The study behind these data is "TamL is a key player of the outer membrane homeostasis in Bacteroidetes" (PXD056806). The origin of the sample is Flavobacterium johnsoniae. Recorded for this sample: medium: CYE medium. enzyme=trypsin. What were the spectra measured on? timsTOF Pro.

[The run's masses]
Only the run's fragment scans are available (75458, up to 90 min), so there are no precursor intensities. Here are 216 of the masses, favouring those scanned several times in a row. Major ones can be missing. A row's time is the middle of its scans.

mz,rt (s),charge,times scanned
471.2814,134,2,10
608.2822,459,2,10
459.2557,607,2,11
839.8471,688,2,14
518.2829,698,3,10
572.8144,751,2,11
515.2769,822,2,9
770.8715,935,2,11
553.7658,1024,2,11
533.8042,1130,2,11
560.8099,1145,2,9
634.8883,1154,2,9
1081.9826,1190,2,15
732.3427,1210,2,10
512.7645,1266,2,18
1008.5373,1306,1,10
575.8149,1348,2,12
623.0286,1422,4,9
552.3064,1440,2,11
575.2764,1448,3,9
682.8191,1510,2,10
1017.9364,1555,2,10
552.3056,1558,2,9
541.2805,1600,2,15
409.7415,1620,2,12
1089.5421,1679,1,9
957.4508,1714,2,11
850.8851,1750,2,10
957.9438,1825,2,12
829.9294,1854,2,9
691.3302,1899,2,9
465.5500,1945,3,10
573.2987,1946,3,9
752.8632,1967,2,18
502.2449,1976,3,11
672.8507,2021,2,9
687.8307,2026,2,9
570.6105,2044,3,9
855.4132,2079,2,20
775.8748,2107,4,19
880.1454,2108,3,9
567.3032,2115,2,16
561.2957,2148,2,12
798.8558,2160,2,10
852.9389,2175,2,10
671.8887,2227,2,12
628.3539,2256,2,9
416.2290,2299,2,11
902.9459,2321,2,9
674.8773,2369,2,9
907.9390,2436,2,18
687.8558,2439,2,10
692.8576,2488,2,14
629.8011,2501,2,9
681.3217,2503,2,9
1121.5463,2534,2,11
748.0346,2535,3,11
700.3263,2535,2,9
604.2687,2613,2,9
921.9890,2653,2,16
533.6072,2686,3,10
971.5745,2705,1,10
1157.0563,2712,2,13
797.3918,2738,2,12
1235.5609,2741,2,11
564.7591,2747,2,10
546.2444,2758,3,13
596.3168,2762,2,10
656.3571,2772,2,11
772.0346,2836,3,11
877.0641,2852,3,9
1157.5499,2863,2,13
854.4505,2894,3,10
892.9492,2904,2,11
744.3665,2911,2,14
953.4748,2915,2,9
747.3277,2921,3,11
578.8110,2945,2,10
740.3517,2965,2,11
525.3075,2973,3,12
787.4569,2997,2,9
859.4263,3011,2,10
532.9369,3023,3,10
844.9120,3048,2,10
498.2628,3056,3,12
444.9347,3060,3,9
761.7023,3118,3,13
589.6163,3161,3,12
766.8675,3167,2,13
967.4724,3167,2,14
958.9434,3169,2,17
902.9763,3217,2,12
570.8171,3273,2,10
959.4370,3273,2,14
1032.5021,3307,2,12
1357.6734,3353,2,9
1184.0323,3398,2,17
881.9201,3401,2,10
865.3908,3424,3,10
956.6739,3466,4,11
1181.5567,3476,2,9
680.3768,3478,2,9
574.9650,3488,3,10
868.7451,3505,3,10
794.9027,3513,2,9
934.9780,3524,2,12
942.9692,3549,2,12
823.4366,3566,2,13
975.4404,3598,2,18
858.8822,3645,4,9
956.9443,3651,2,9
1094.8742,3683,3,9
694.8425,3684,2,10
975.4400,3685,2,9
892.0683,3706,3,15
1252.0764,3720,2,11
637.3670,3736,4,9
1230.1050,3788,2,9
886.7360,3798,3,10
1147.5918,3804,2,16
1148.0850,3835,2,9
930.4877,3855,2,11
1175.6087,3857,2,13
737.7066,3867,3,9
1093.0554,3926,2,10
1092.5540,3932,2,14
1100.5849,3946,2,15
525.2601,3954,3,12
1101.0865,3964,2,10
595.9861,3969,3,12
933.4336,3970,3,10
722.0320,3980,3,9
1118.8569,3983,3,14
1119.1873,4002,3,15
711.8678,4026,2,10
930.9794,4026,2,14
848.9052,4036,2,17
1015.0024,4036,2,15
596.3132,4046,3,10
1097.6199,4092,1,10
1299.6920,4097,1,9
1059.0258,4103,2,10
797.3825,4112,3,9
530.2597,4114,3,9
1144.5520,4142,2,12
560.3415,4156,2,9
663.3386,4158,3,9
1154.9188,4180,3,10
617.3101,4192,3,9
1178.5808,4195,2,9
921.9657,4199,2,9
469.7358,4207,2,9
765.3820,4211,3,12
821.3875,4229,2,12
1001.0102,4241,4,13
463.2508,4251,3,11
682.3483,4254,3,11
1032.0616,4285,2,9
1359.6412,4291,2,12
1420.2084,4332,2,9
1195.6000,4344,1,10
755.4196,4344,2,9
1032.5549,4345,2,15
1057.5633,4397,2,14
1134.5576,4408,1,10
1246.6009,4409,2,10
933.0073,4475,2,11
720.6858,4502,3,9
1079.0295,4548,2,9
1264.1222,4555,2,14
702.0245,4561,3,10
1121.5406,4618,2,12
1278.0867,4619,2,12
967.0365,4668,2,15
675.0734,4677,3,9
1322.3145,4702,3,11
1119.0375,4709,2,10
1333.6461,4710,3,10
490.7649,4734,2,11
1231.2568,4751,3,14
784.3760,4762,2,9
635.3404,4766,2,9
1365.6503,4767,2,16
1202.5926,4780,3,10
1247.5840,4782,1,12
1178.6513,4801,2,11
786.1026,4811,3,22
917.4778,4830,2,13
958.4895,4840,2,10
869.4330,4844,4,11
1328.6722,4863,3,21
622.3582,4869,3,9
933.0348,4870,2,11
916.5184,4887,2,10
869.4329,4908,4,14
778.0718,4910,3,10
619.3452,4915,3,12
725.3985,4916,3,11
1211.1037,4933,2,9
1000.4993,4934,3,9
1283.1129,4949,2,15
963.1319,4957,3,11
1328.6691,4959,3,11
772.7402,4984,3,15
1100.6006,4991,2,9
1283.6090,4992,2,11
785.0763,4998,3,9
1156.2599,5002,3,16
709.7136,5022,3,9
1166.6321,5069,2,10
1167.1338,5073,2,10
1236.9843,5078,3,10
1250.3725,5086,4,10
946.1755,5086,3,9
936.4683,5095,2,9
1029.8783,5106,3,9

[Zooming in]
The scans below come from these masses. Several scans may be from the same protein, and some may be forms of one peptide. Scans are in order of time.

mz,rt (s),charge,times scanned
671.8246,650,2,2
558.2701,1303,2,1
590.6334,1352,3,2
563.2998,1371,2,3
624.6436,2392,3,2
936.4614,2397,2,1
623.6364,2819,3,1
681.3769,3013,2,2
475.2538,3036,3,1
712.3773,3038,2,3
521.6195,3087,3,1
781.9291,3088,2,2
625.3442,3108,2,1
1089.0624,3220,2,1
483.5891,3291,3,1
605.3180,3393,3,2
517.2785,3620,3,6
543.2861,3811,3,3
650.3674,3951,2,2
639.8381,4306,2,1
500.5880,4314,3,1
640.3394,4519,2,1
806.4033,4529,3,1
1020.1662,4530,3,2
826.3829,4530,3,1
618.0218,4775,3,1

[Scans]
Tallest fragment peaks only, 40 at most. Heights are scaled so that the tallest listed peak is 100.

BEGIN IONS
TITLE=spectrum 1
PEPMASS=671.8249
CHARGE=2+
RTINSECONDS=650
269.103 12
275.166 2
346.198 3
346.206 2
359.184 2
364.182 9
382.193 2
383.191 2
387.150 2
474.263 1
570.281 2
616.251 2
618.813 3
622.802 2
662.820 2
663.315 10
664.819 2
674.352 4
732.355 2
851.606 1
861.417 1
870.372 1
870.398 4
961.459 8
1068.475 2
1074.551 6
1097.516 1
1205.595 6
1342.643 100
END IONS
Assignment: HMLTQEEQAGAK (prob. 99%)
Peaks accounted for: 1342.64 precursor | 269.10 b2 | 663.32 precursor-NH3(2+) | 364.18 b3-H2O | 961.46 y9 | 1074.55 y10 | 1205.60 y11 | 732.36 y7 | 662.82 precursor-H2O(2+) | 382.19 b3 | 275.17 y3 | 387.15 int(QEE) | 346.21 y4 | 1068.48 b9 | 474.26 y5

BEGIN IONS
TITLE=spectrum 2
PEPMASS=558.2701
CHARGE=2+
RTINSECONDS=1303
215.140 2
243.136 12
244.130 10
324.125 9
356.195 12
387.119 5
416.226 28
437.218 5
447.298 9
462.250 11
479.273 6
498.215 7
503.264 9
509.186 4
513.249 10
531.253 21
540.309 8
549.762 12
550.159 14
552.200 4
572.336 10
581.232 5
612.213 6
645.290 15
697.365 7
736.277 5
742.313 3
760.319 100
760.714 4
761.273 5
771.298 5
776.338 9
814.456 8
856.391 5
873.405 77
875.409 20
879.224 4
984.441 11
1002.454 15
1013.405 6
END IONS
Assignment: LEIDNDSPGR (prob. 99%)
Peaks accounted for: 760.32 y7 | 873.41 y8 | 416.23 y4 | 531.25 y5 | 645.29 y6 | 1002.45 y9 | 549.76 precursor-NH3(2+) | 243.14 b2 | 984.44 y9-H2O | 513.25 y5-H2O | 856.39 y8-NH3 | 742.31 y7-H2O | 215.14 a2

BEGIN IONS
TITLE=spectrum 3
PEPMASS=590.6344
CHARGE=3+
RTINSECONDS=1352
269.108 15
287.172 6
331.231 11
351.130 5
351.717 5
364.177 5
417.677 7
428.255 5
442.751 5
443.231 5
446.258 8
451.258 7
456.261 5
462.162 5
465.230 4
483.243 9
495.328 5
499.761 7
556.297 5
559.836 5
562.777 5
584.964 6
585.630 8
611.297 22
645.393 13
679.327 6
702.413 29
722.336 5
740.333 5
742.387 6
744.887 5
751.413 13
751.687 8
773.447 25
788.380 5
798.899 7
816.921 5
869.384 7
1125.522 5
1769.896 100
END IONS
Compared with scan 1, this peptide measures about 427.25 Da heavier. Shared peaks include scan 1's b2. Moved by the same mass: scan 1's y3 to 702.41 (y7 here), y4 to 773.45 (y8 here).
Assignment: HMLTQEEQAGAKDALK (prob. 99%)
Peaks accounted for: 1769.90 precursor | 702.41 y7 | 773.45 y8 | 611.30 b5 | 269.11 b2 | 645.39 y6 | 331.23 y3 | 483.24 b4 | 446.26 y4 | 451.26 y9(2+) | 869.38 b7 | 742.39 y14-H2O(2+) | 584.96 precursor-NH3(3+) | 351.72 y7(2+) | 364.18 b3-H2O | 428.26 y4-H2O | 722.34 b6-H2O | 442.75 y9-NH3(2+) | 816.92 y15(2+) | 740.33 b6 | 465.23 b4-H2O

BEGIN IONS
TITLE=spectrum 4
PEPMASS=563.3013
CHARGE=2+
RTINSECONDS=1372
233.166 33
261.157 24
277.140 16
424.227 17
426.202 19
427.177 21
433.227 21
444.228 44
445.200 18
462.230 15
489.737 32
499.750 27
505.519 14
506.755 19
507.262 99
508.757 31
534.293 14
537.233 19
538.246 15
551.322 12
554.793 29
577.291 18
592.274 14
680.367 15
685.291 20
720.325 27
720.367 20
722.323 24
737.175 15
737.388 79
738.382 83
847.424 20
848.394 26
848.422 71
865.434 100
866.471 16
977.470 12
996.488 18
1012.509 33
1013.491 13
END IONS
Assignment: IFQGEKFEK (prob. 99%)
Peaks accounted for: 865.43 y7 | 737.39 y6 | 848.42 y7-NH3 | 233.17 a2 | 1012.51 y8 | 554.79 precursor-NH3(2+) | 261.16 b2 | 433.23 y7(2+) | 720.37 y6-NH3 | 847.42 y7-H2O | 506.76 y8(2+) | 424.23 y7-H2O(2+) | 680.37 y5 | 534.29 y4-NH3 | 551.32 y4

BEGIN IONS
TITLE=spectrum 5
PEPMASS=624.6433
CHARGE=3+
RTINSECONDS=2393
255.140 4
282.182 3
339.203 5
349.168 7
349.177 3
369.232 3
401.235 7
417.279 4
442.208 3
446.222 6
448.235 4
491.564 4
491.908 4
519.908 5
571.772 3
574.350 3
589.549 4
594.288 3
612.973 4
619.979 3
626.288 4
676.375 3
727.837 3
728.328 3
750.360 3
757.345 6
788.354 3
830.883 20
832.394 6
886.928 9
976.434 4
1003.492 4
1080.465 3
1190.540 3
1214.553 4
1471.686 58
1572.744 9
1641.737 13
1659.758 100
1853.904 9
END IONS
Assignment: VISTPGQLTDHYNPSDK (prob. 90%)
Peaks accounted for: 1659.76 y15 | 1471.69 y13 | 1641.74 y15-H2O | 886.93 y16(2+) | 1572.74 y14 | 401.24 b4 | 349.17 y3 | 446.22 y4 | 727.84 y13-NH3(2+) | 282.18 b3-H2O

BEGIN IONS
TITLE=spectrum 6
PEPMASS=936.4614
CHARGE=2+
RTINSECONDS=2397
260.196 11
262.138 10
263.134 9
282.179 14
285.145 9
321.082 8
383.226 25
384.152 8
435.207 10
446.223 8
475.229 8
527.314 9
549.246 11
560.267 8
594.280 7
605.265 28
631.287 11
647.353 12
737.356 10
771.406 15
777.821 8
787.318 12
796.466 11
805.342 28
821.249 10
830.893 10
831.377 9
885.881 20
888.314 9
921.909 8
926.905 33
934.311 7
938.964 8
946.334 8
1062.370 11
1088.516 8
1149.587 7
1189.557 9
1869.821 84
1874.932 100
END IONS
Assignment: VISTPGQLTDHYNPSDK (prob. 90%)
Peaks accounted for: 383.23 b4-H2O | 282.18 b3-H2O | 796.47 b8 | 262.14 y2 | 1189.56 y10 | 560.27 y5 | 446.22 y4 | 1149.59 b11

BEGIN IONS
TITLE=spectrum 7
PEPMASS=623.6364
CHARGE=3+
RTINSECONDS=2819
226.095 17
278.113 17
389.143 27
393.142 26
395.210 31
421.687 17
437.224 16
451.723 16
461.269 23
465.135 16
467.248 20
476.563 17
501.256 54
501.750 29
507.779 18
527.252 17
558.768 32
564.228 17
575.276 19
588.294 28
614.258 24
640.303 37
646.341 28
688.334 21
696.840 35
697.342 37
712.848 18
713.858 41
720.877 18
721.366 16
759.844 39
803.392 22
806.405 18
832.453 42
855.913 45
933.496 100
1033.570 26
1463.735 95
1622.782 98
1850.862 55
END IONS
Assignment: QNYALYDPDLSERER (prob. 90%)
Peaks accounted for: 1463.74 y12 | 501.26 y8(2+) | 640.30 y10(2+) | 697.34 y11(2+) isotope | 696.84 y11(2+) | 558.77 y9(2+) | 395.21 y6(2+) | 389.14 b3-NH3 | 688.33 y11-NH3(2+)

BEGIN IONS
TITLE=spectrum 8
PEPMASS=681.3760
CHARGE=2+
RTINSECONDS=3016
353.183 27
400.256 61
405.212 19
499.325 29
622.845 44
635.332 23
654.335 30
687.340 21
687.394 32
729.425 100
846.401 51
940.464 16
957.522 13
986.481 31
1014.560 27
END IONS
Assignment: ALYGRNLENRR (prob. 90%)
Peaks accounted for: 687.39 y5 | 1014.56 y8 | 405.21 b4 | 957.52 y7

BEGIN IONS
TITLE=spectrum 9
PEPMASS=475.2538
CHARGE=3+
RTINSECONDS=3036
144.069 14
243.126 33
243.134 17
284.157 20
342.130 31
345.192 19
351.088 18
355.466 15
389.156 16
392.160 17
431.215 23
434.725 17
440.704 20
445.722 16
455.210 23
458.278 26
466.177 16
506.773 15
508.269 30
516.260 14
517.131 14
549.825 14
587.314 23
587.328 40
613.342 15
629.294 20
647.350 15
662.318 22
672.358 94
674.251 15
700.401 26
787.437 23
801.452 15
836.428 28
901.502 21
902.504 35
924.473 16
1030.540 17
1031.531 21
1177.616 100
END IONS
Assignment: VFFETKPEDLAK (prob. 90%)
Peaks accounted for: 1177.62 y10 | 672.36 y6 | 342.13 int(PED) | 901.50 y8 | 1030.54 y9 | 506.77 y9-H2O(2+)

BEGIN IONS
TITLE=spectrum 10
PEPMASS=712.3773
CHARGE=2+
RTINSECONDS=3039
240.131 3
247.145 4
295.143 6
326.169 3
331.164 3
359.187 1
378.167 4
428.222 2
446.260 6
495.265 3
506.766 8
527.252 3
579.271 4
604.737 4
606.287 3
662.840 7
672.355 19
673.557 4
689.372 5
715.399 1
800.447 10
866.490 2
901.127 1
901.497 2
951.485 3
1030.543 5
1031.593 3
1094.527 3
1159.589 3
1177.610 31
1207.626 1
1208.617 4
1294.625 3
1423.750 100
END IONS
The same neutral mass as scan 9, at another charge and at about the same time. The peaks in common include that scan's y6, y8, y9 and y10.
Assignment: VFFETKPEDLAK (prob. 99%)
Peaks accounted for: 1423.75 precursor | 1177.61 y10 | 672.36 y6 | 800.45 y7 | 506.77 y9-H2O(2+) | 662.84 y11(2+) | 446.26 y4 | 1030.54 y9 | 378.17 int(FET) | 247.15 b2 | 1159.59 y10-H2O | 606.29 b5-H2O | 901.50 y8

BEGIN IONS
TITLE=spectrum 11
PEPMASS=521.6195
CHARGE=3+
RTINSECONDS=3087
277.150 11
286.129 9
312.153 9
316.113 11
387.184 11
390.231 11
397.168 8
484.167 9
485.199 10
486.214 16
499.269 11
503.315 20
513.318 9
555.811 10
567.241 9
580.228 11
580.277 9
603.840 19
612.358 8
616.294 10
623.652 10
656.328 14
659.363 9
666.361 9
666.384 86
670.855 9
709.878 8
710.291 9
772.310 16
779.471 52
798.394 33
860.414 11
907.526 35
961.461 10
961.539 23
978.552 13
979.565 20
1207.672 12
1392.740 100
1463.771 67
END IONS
Assignment: VAGEEVAQLYLKDK (prob. 99%)
Peaks accounted for: 1392.74 y12 | 666.38 y5 | 1463.77 y13 | 779.47 y6 | 907.53 y7 | 961.54 y8-NH3 | 503.32 y4 | 603.84 y10(2+) | 486.21 b5 | 656.33 b7 | 978.55 y8 | 316.11 int(GEE) | 390.23 y3 | 659.36 y11-H2O(2+)

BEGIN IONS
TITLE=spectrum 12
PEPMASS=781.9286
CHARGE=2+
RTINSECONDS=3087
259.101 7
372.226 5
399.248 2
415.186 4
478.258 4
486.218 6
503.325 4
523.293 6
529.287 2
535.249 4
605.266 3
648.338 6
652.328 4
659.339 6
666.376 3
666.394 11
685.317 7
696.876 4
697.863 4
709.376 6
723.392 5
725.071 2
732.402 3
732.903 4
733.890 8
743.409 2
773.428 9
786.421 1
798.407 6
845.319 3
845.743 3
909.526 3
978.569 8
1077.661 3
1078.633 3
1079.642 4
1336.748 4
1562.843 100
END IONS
The same neutral mass as scan 11, at another charge and at about the same time. Shared peaks include that scan's b5, y4, y5 and y8.
Assignment: VAGEEVAQLYLKDK (prob. 90%)
Peaks accounted for: 1562.84 precursor | 773.43 precursor-NH3(2+) | 978.57 y8 | 486.22 b5 | 372.23 y3-H2O | 723.39 y13-H2O(2+) | 696.88 y12(2+) | 503.33 y4 | 732.90 y13(2+) isotope | 732.40 y13(2+) | 666.38 y5

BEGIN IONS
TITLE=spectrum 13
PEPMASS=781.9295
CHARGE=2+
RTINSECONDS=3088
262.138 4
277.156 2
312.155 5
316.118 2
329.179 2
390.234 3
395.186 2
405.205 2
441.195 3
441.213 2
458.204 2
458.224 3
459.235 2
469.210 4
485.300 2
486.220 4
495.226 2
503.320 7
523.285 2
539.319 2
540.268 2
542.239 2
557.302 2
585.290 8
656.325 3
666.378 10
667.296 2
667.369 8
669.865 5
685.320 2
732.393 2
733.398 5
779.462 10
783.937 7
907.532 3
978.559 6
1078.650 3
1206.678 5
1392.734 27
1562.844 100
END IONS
The same precursor as scan 12 and at about the same time. Shared peaks include that scan's b5, y4, y5, y8 and y13(2+).
Assignment: VAGEEVAQLYLKDK (prob. 99%)
Peaks accounted for: 1562.84 precursor | 1392.73 y12 | 779.46 y6 | 666.38 y5 | 585.29 b6 | 503.32 y4 | 978.56 y8 | 1206.68 y10 | 262.14 y2 | 486.22 b5 | 656.33 b7 | 907.53 y7 | 390.23 y3 | 458.22 a5 | 485.30 y4-H2O | 732.39 y13(2+) | 539.32 y9(2+)

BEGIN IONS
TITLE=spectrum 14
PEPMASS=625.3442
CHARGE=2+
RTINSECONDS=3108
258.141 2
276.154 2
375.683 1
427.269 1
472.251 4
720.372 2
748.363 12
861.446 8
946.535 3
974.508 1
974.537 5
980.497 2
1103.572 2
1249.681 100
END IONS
Assignment: LRSDFELLEK (prob. 99%)
Peaks accounted for: 1249.68 precursor | 748.36 b6 | 861.45 b7 | 974.54 b8 | 472.25 b4 | 946.54 a8 | 1103.57 b9 | 980.50 y8 | 720.37 a6 | 276.15 y2

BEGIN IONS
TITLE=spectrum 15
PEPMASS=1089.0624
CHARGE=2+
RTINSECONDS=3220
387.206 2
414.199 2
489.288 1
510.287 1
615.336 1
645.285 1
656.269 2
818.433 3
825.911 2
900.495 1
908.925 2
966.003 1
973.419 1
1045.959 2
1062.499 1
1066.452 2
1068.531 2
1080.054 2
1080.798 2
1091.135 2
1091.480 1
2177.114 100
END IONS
Assignment: EVGQIPIYYNHFSTGRPAK (prob. 60%)
Peaks accounted for: 2177.11 precursor | 1080.05 precursor-H2O(2+) | 414.20 b4 | 825.91 y14(2+) | 900.50 b8 | 966.00 y17-H2O(2+)

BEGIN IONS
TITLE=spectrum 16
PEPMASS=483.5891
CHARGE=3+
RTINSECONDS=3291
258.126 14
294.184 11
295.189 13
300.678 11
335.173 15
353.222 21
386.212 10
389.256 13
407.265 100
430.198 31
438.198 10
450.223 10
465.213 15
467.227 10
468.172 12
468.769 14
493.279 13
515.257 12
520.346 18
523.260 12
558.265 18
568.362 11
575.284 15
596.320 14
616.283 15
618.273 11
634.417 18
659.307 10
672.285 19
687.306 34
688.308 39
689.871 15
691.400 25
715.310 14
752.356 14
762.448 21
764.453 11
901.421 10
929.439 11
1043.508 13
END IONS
Assignment: AWKGDEAGNLIFK (prob. 99%)
Peaks accounted for: 407.27 y3 | 687.31 b6 | 691.40 y6 | 762.45 y7 | 520.35 y4 | 558.27 b5 | 465.21 b9(2+) | 258.13 b2 | 596.32 y11(2+) | 389.26 y3-H2O | 523.26 y10-H2O(2+) | 294.18 y2 | 386.21 b3

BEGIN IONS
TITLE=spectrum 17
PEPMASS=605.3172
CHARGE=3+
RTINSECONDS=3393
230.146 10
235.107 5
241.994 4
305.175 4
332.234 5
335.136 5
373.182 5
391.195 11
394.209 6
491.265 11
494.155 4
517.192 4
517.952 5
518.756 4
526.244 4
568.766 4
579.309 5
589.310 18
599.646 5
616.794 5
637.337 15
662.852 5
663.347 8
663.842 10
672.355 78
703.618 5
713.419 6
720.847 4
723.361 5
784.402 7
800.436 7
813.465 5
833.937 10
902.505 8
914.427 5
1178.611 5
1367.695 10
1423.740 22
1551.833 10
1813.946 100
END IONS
Relative to scan 10, the neutral mass is about 390.19 Da heavier. Shared peaks include scan 10's y6, y7 and y11(2+). Shifted by that mass: scan 10's b2 to 637.34 (b5 here).
Assignment: FDKVFFETKPEDLAK (prob. 99%)
Peaks accounted for: 1813.95 precursor | 672.36 y6 | 1423.74 y12 | 589.31 y10(2+) | 637.34 b5 | 391.20 b3 | 1551.83 y13 | 833.94 y14(2+) | 800.44 y7 | 784.40 b6 | 394.21 int(VFF) | 373.18 b3-H2O | 517.95 y13(3+) | 235.11 a2 | 599.65 precursor-NH3(3+) | 662.85 y11(2+)

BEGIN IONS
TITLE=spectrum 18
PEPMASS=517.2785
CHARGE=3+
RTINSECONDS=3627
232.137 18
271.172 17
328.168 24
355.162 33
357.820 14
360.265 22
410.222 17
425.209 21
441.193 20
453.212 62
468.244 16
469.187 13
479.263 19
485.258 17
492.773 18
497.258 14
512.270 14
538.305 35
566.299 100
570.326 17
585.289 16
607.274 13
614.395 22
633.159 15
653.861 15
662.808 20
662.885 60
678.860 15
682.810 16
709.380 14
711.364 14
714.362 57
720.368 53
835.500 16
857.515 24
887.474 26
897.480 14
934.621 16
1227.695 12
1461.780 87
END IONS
Assignment: SDIHLPGVQEDLVK (prob. 90%)
Peaks accounted for: 566.30 b5 | 453.21 b4 | 714.36 y6-NH3 | 720.37 b7 | 887.47 y8 | 479.26 int(DIHL) | 492.77 y9(2+) | 410.22 b8(2+)

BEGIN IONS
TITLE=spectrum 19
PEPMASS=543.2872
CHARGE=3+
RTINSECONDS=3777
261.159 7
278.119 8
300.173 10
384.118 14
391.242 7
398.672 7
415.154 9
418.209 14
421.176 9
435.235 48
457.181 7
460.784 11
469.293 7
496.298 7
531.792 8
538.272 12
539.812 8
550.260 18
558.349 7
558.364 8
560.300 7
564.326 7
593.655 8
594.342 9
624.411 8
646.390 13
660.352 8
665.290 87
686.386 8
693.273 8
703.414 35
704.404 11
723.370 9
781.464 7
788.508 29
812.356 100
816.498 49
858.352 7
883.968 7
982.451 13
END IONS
Assignment: KKFELGLFDDPYR (prob. 99%)
Peaks accounted for: 812.36 y6 | 665.29 y5 | 816.50 b7 | 435.24 y3 | 703.41 b6 | 550.26 y4 | 418.21 y3-NH3 | 646.39 b5 | 686.39 b6-NH3 | 261.16 int(LF)

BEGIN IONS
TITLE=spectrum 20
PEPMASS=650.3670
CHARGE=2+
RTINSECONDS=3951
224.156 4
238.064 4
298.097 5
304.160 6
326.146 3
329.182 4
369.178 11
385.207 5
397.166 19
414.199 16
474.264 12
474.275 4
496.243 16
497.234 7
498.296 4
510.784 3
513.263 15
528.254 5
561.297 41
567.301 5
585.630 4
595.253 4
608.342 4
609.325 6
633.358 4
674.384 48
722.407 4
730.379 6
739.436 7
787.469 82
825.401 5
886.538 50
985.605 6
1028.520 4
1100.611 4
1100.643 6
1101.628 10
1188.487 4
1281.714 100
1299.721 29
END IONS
Assignment: QADVVILSIGER (prob. 99%)
Peaks accounted for: 787.47 y7 | 886.54 y8 | 674.38 y6 | 561.30 y5 | 1299.72 precursor | 397.17 b4-NH3 | 496.24 b5-NH3 | 414.20 b4 | 513.26 b5 | 474.26 y4 | 739.44 b7 | 985.61 y9 | 304.16 y2 | 609.33 b6-NH3 | 1100.64 y10 | 385.21 int(ADVV) | 608.34 b6-H2O | 722.41 b7-NH3 | 329.18 y6-NH3(2+)

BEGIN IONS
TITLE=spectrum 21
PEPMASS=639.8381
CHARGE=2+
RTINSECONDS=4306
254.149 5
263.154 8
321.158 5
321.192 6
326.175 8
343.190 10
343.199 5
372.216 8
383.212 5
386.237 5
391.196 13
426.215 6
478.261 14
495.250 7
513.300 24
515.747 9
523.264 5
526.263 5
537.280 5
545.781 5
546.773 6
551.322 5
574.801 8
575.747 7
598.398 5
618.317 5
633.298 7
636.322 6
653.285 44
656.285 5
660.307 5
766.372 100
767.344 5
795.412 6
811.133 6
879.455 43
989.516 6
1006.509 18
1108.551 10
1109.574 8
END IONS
Assignment: unidentified

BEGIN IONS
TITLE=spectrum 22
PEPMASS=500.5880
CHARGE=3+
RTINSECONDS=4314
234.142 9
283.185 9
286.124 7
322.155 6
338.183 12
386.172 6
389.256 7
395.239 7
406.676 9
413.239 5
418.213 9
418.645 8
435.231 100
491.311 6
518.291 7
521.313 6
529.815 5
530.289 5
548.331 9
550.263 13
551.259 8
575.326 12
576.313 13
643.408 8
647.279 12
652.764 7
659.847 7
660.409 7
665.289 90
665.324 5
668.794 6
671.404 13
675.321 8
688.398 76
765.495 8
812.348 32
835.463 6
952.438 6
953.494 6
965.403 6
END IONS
Against scan 19, the neutral mass is about 128.10 Da lighter. Shared peaks include that scan's y3, y4, y5 and y6. Shifted by that mass: scan 19's b5 to 518.29 (b4 here), b6 to 575.33 (b5 here), b7 to 688.40 (b6 here).
Assignment: KFELGLFDDPYR (prob. 99%)
Peaks accounted for: 435.23 y3 | 665.29 y5 | 688.40 b6 | 812.35 y6 | 550.26 y4 | 338.18 y2 | 575.33 b5 | 647.28 y5-H2O | 418.21 y3-NH3 | 406.68 y6(2+) | 518.29 b4 | 835.46 b7 | 413.24 int(ELGL)

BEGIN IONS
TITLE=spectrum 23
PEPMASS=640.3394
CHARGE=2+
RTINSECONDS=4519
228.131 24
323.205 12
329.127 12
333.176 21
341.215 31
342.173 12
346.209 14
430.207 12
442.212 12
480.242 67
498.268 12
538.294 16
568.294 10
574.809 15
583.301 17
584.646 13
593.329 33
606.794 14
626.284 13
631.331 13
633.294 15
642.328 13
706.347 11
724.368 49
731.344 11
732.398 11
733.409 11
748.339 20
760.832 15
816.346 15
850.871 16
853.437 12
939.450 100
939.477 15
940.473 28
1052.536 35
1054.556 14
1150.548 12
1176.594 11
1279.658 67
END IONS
Assignment: NLISQMIFEGK (prob. 99%)
Peaks accounted for: 939.45 y8 | 480.24 y4 | 1279.66 precursor | 724.37 y6 | 1052.54 y9 | 593.33 y5 | 341.22 b3 | 228.13 b2 | 333.18 y3 | 538.29 b5-H2O | 574.81 y10-NH3(2+) | 631.33 precursor-H2O(2+) | 323.21 b3-H2O | 706.35 y6-H2O

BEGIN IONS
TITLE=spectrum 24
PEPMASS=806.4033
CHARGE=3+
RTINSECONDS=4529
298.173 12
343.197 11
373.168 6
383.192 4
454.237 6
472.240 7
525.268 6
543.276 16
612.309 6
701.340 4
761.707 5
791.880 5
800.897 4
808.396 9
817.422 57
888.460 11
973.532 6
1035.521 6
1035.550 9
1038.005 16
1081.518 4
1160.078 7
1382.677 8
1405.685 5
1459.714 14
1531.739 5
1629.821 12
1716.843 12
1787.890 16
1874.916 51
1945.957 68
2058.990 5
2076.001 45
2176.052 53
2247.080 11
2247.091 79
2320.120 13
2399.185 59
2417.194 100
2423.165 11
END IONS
Assignment: VAATEASASGIHWTFAPMVDISR (prob. 99%)
Peaks accounted for: 2417.19 precursor | 2247.09 y21 | 1945.96 y18 | 817.42 y7 | 2176.05 y20 | 1874.92 y17 | 1038.01 y19(2+) | 543.28 b6 | 1787.89 y16 | 1459.71 y12 | 1629.82 y14 | 1716.84 y15 | 888.46 y8 | 343.20 b4 | 1382.68 b14 | 472.24 b5 | 525.27 b6-H2O | 1035.52 y9 | 791.88 b16-H2O(2+) | 701.34 b8 | 800.90 b16(2+)

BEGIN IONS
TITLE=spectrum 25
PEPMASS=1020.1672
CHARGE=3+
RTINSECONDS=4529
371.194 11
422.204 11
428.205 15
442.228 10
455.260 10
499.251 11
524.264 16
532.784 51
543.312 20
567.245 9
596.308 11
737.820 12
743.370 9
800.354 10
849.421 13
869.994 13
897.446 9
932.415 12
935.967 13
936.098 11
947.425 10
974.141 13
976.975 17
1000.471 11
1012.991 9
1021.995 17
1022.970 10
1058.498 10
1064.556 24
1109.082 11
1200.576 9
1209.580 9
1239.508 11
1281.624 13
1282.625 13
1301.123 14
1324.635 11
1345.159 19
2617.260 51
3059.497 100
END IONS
Assignment: AALDAGAATFMNSFNDINGIPATGNAHLQR (prob. 60%)
Peaks accounted for: 532.78 y10(2+) | 2617.26 y25 | 1064.56 y10 | 524.26 y10-NH3(2+) | 371.19 b4 | 499.25 b6 | 442.23 b5 | 1200.58 y22-H2O(2+) | 1209.58 y22(2+)

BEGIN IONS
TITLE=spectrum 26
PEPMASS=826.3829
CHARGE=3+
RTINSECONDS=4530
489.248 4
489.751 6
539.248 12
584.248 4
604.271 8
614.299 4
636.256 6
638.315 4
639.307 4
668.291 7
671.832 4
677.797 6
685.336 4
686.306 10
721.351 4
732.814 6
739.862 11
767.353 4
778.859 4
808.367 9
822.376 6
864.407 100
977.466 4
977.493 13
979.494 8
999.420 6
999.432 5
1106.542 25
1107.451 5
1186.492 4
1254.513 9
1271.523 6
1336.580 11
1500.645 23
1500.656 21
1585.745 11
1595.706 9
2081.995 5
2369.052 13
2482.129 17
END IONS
Assignment: EYKENMGFWSVELPEVDYNK (prob. 90%)
Peaks accounted for: 864.41 y7 | 1106.54 y9 | 1500.65 b12 | 977.49 y8 | 539.25 y4 | 739.86 y12(2+) | 686.31 b11(2+) | 1595.71 b13-H2O | 1254.51 b10-H2O | 999.42 b8 | 677.80 b11-NH3(2+) | 767.35 y6 | 489.25 y8(2+) | 638.32 y5 | 584.25 b9-H2O(2+)

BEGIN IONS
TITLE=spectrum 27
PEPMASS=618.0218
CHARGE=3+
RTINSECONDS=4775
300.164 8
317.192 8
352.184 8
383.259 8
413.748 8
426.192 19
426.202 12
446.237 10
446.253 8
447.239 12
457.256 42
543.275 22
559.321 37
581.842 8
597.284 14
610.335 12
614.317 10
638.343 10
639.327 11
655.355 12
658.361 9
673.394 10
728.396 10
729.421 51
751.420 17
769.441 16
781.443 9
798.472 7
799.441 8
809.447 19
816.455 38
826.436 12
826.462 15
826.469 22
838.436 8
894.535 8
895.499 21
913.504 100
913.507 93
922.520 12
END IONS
Assignment: LVENSLLGLPSGLIEAAR (prob. 99%)
Peaks accounted for: 913.51 y9 | 729.42 y7 | 457.26 y9(2+) | 816.46 y8 | 559.32 y5 | 826.47 b8 | 543.28 b5 | 895.50 y9-H2O | 809.45 b8-NH3 | 751.42 b7-H2O | 769.44 b7 | 922.52 b9-NH3 | 639.33 b6-NH3 | 446.24 y4 | 638.34 b6-H2O | 317.19 y3 | 300.16 y3-NH3 | 799.44 y8-NH3 | 798.47 a8

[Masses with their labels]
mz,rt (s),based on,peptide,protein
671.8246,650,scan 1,HMLTQEEQAGAK,Zinc metallopeptidase (A0A1M7EYP1)
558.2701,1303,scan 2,LEIDNDSPGR,gldB
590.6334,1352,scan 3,HMLTQEEQAGAKDALK,Zinc metallopeptidase (A0A1M7EYP1)
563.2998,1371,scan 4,IFQGEKFEK,atoD
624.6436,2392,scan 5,VISTPGQLTDHYNPSDK,Zinc metallopeptidase (A0A1M7EYP1)
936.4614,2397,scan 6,VISTPGQLTDHYNPSDK,Zinc metallopeptidase (A0A1M7EYP1)
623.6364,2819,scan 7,QNYALYDPDLSERER,DUF3754 domain-containing protein (A0A1M5FRW7)
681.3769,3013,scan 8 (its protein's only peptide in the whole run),ALYGRNLENRR,Curli production assembly/transport component CsgG (A0A1J7CIJ0) (rests on one peptide)
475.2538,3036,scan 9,VFFETKPEDLAK,gldB
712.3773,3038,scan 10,VFFETKPEDLAK,gldB
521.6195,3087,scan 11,VAGEEVAQLYLKDK,Periplasmic beta-glucosidase (A0A1M5GDM2)
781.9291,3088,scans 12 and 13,VAGEEVAQLYLKDK,Periplasmic beta-glucosidase (A0A1M5GDM2)
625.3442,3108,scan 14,LRSDFELLEK,Periplasmic beta-glucosidase (A0A1M5GDM2)
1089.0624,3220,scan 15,EVGQIPIYYNHFSTGRPAK (uncertain),"Periplasmic beta-glucosidase (A0A1M5GDM2), if the peptide is right"
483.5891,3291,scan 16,AWKGDEAGNLIFK,atoD
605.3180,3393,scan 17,FDKVFFETKPEDLAK,gldB
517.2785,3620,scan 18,SDIHLPGVQEDLVK,Periplasmic beta-glucosidase (A0A1M5GDM2)
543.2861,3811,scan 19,KKFELGLFDDPYR,Periplasmic beta-glucosidase (A0A1M5GDM2)
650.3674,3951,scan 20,QADVVILSIGER,Periplasmic beta-glucosidase (A0A1M5GDM2)
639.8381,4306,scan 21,unknown,-
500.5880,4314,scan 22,KFELGLFDDPYR,Periplasmic beta-glucosidase (A0A1M5GDM2)
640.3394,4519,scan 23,NLISQMIFEGK,gldB
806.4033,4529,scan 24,VAATEASASGIHWTFAPMVDISR,Periplasmic beta-glucosidase (A0A1M5GDM2)
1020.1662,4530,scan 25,AALDAGAATFMNSFNDINGIPATGNAHLQR (uncertain),"Periplasmic beta-glucosidase (A0A1M5GDM2), if the peptide is right"
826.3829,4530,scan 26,EYKENMGFWSVELPEVDYNK,Periplasmic beta-glucosidase (A0A1M5GDM2)
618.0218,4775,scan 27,LVENSLLGLPSGLIEAAR,D-methionine transport system permease protein MetI (A0A1M6ZTM9)

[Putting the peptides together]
- Scans 1, 3, 5 and 6: 3 peptides of Zinc metallopeptidase (SAMN05444388_11180, A0A1M7EYP1). These scans cover residues 59-75 and 183-198 of its 227 residues.
- Scans 2, 9, 10, 17 and 23: 4 peptides of GldB (gldB, Q9WWY2). These scans cover residues 39-53, 190-200 and 267-276 of its 318 residues.
- Scans 4 and 16: 2 peptides of 3-oxoacid CoA-transferase subunit A (atoD, Q8KRN8). These scans cover residues 157-169 and 214-222 of its 233 residues.
- Scans 11, 12, 13, 14, 18, 19, 20, 22, 24 and 26: 8 peptides of Periplasmic beta-glucosidase (SAMN05444388_101366, A0A1M5GDM2). These scans cover residues 134-156, 345-357, 413-432, 476-487, 498-511, 656-669 and 734-743 of its 743 residues. Scans 15 and 25 may belong here too.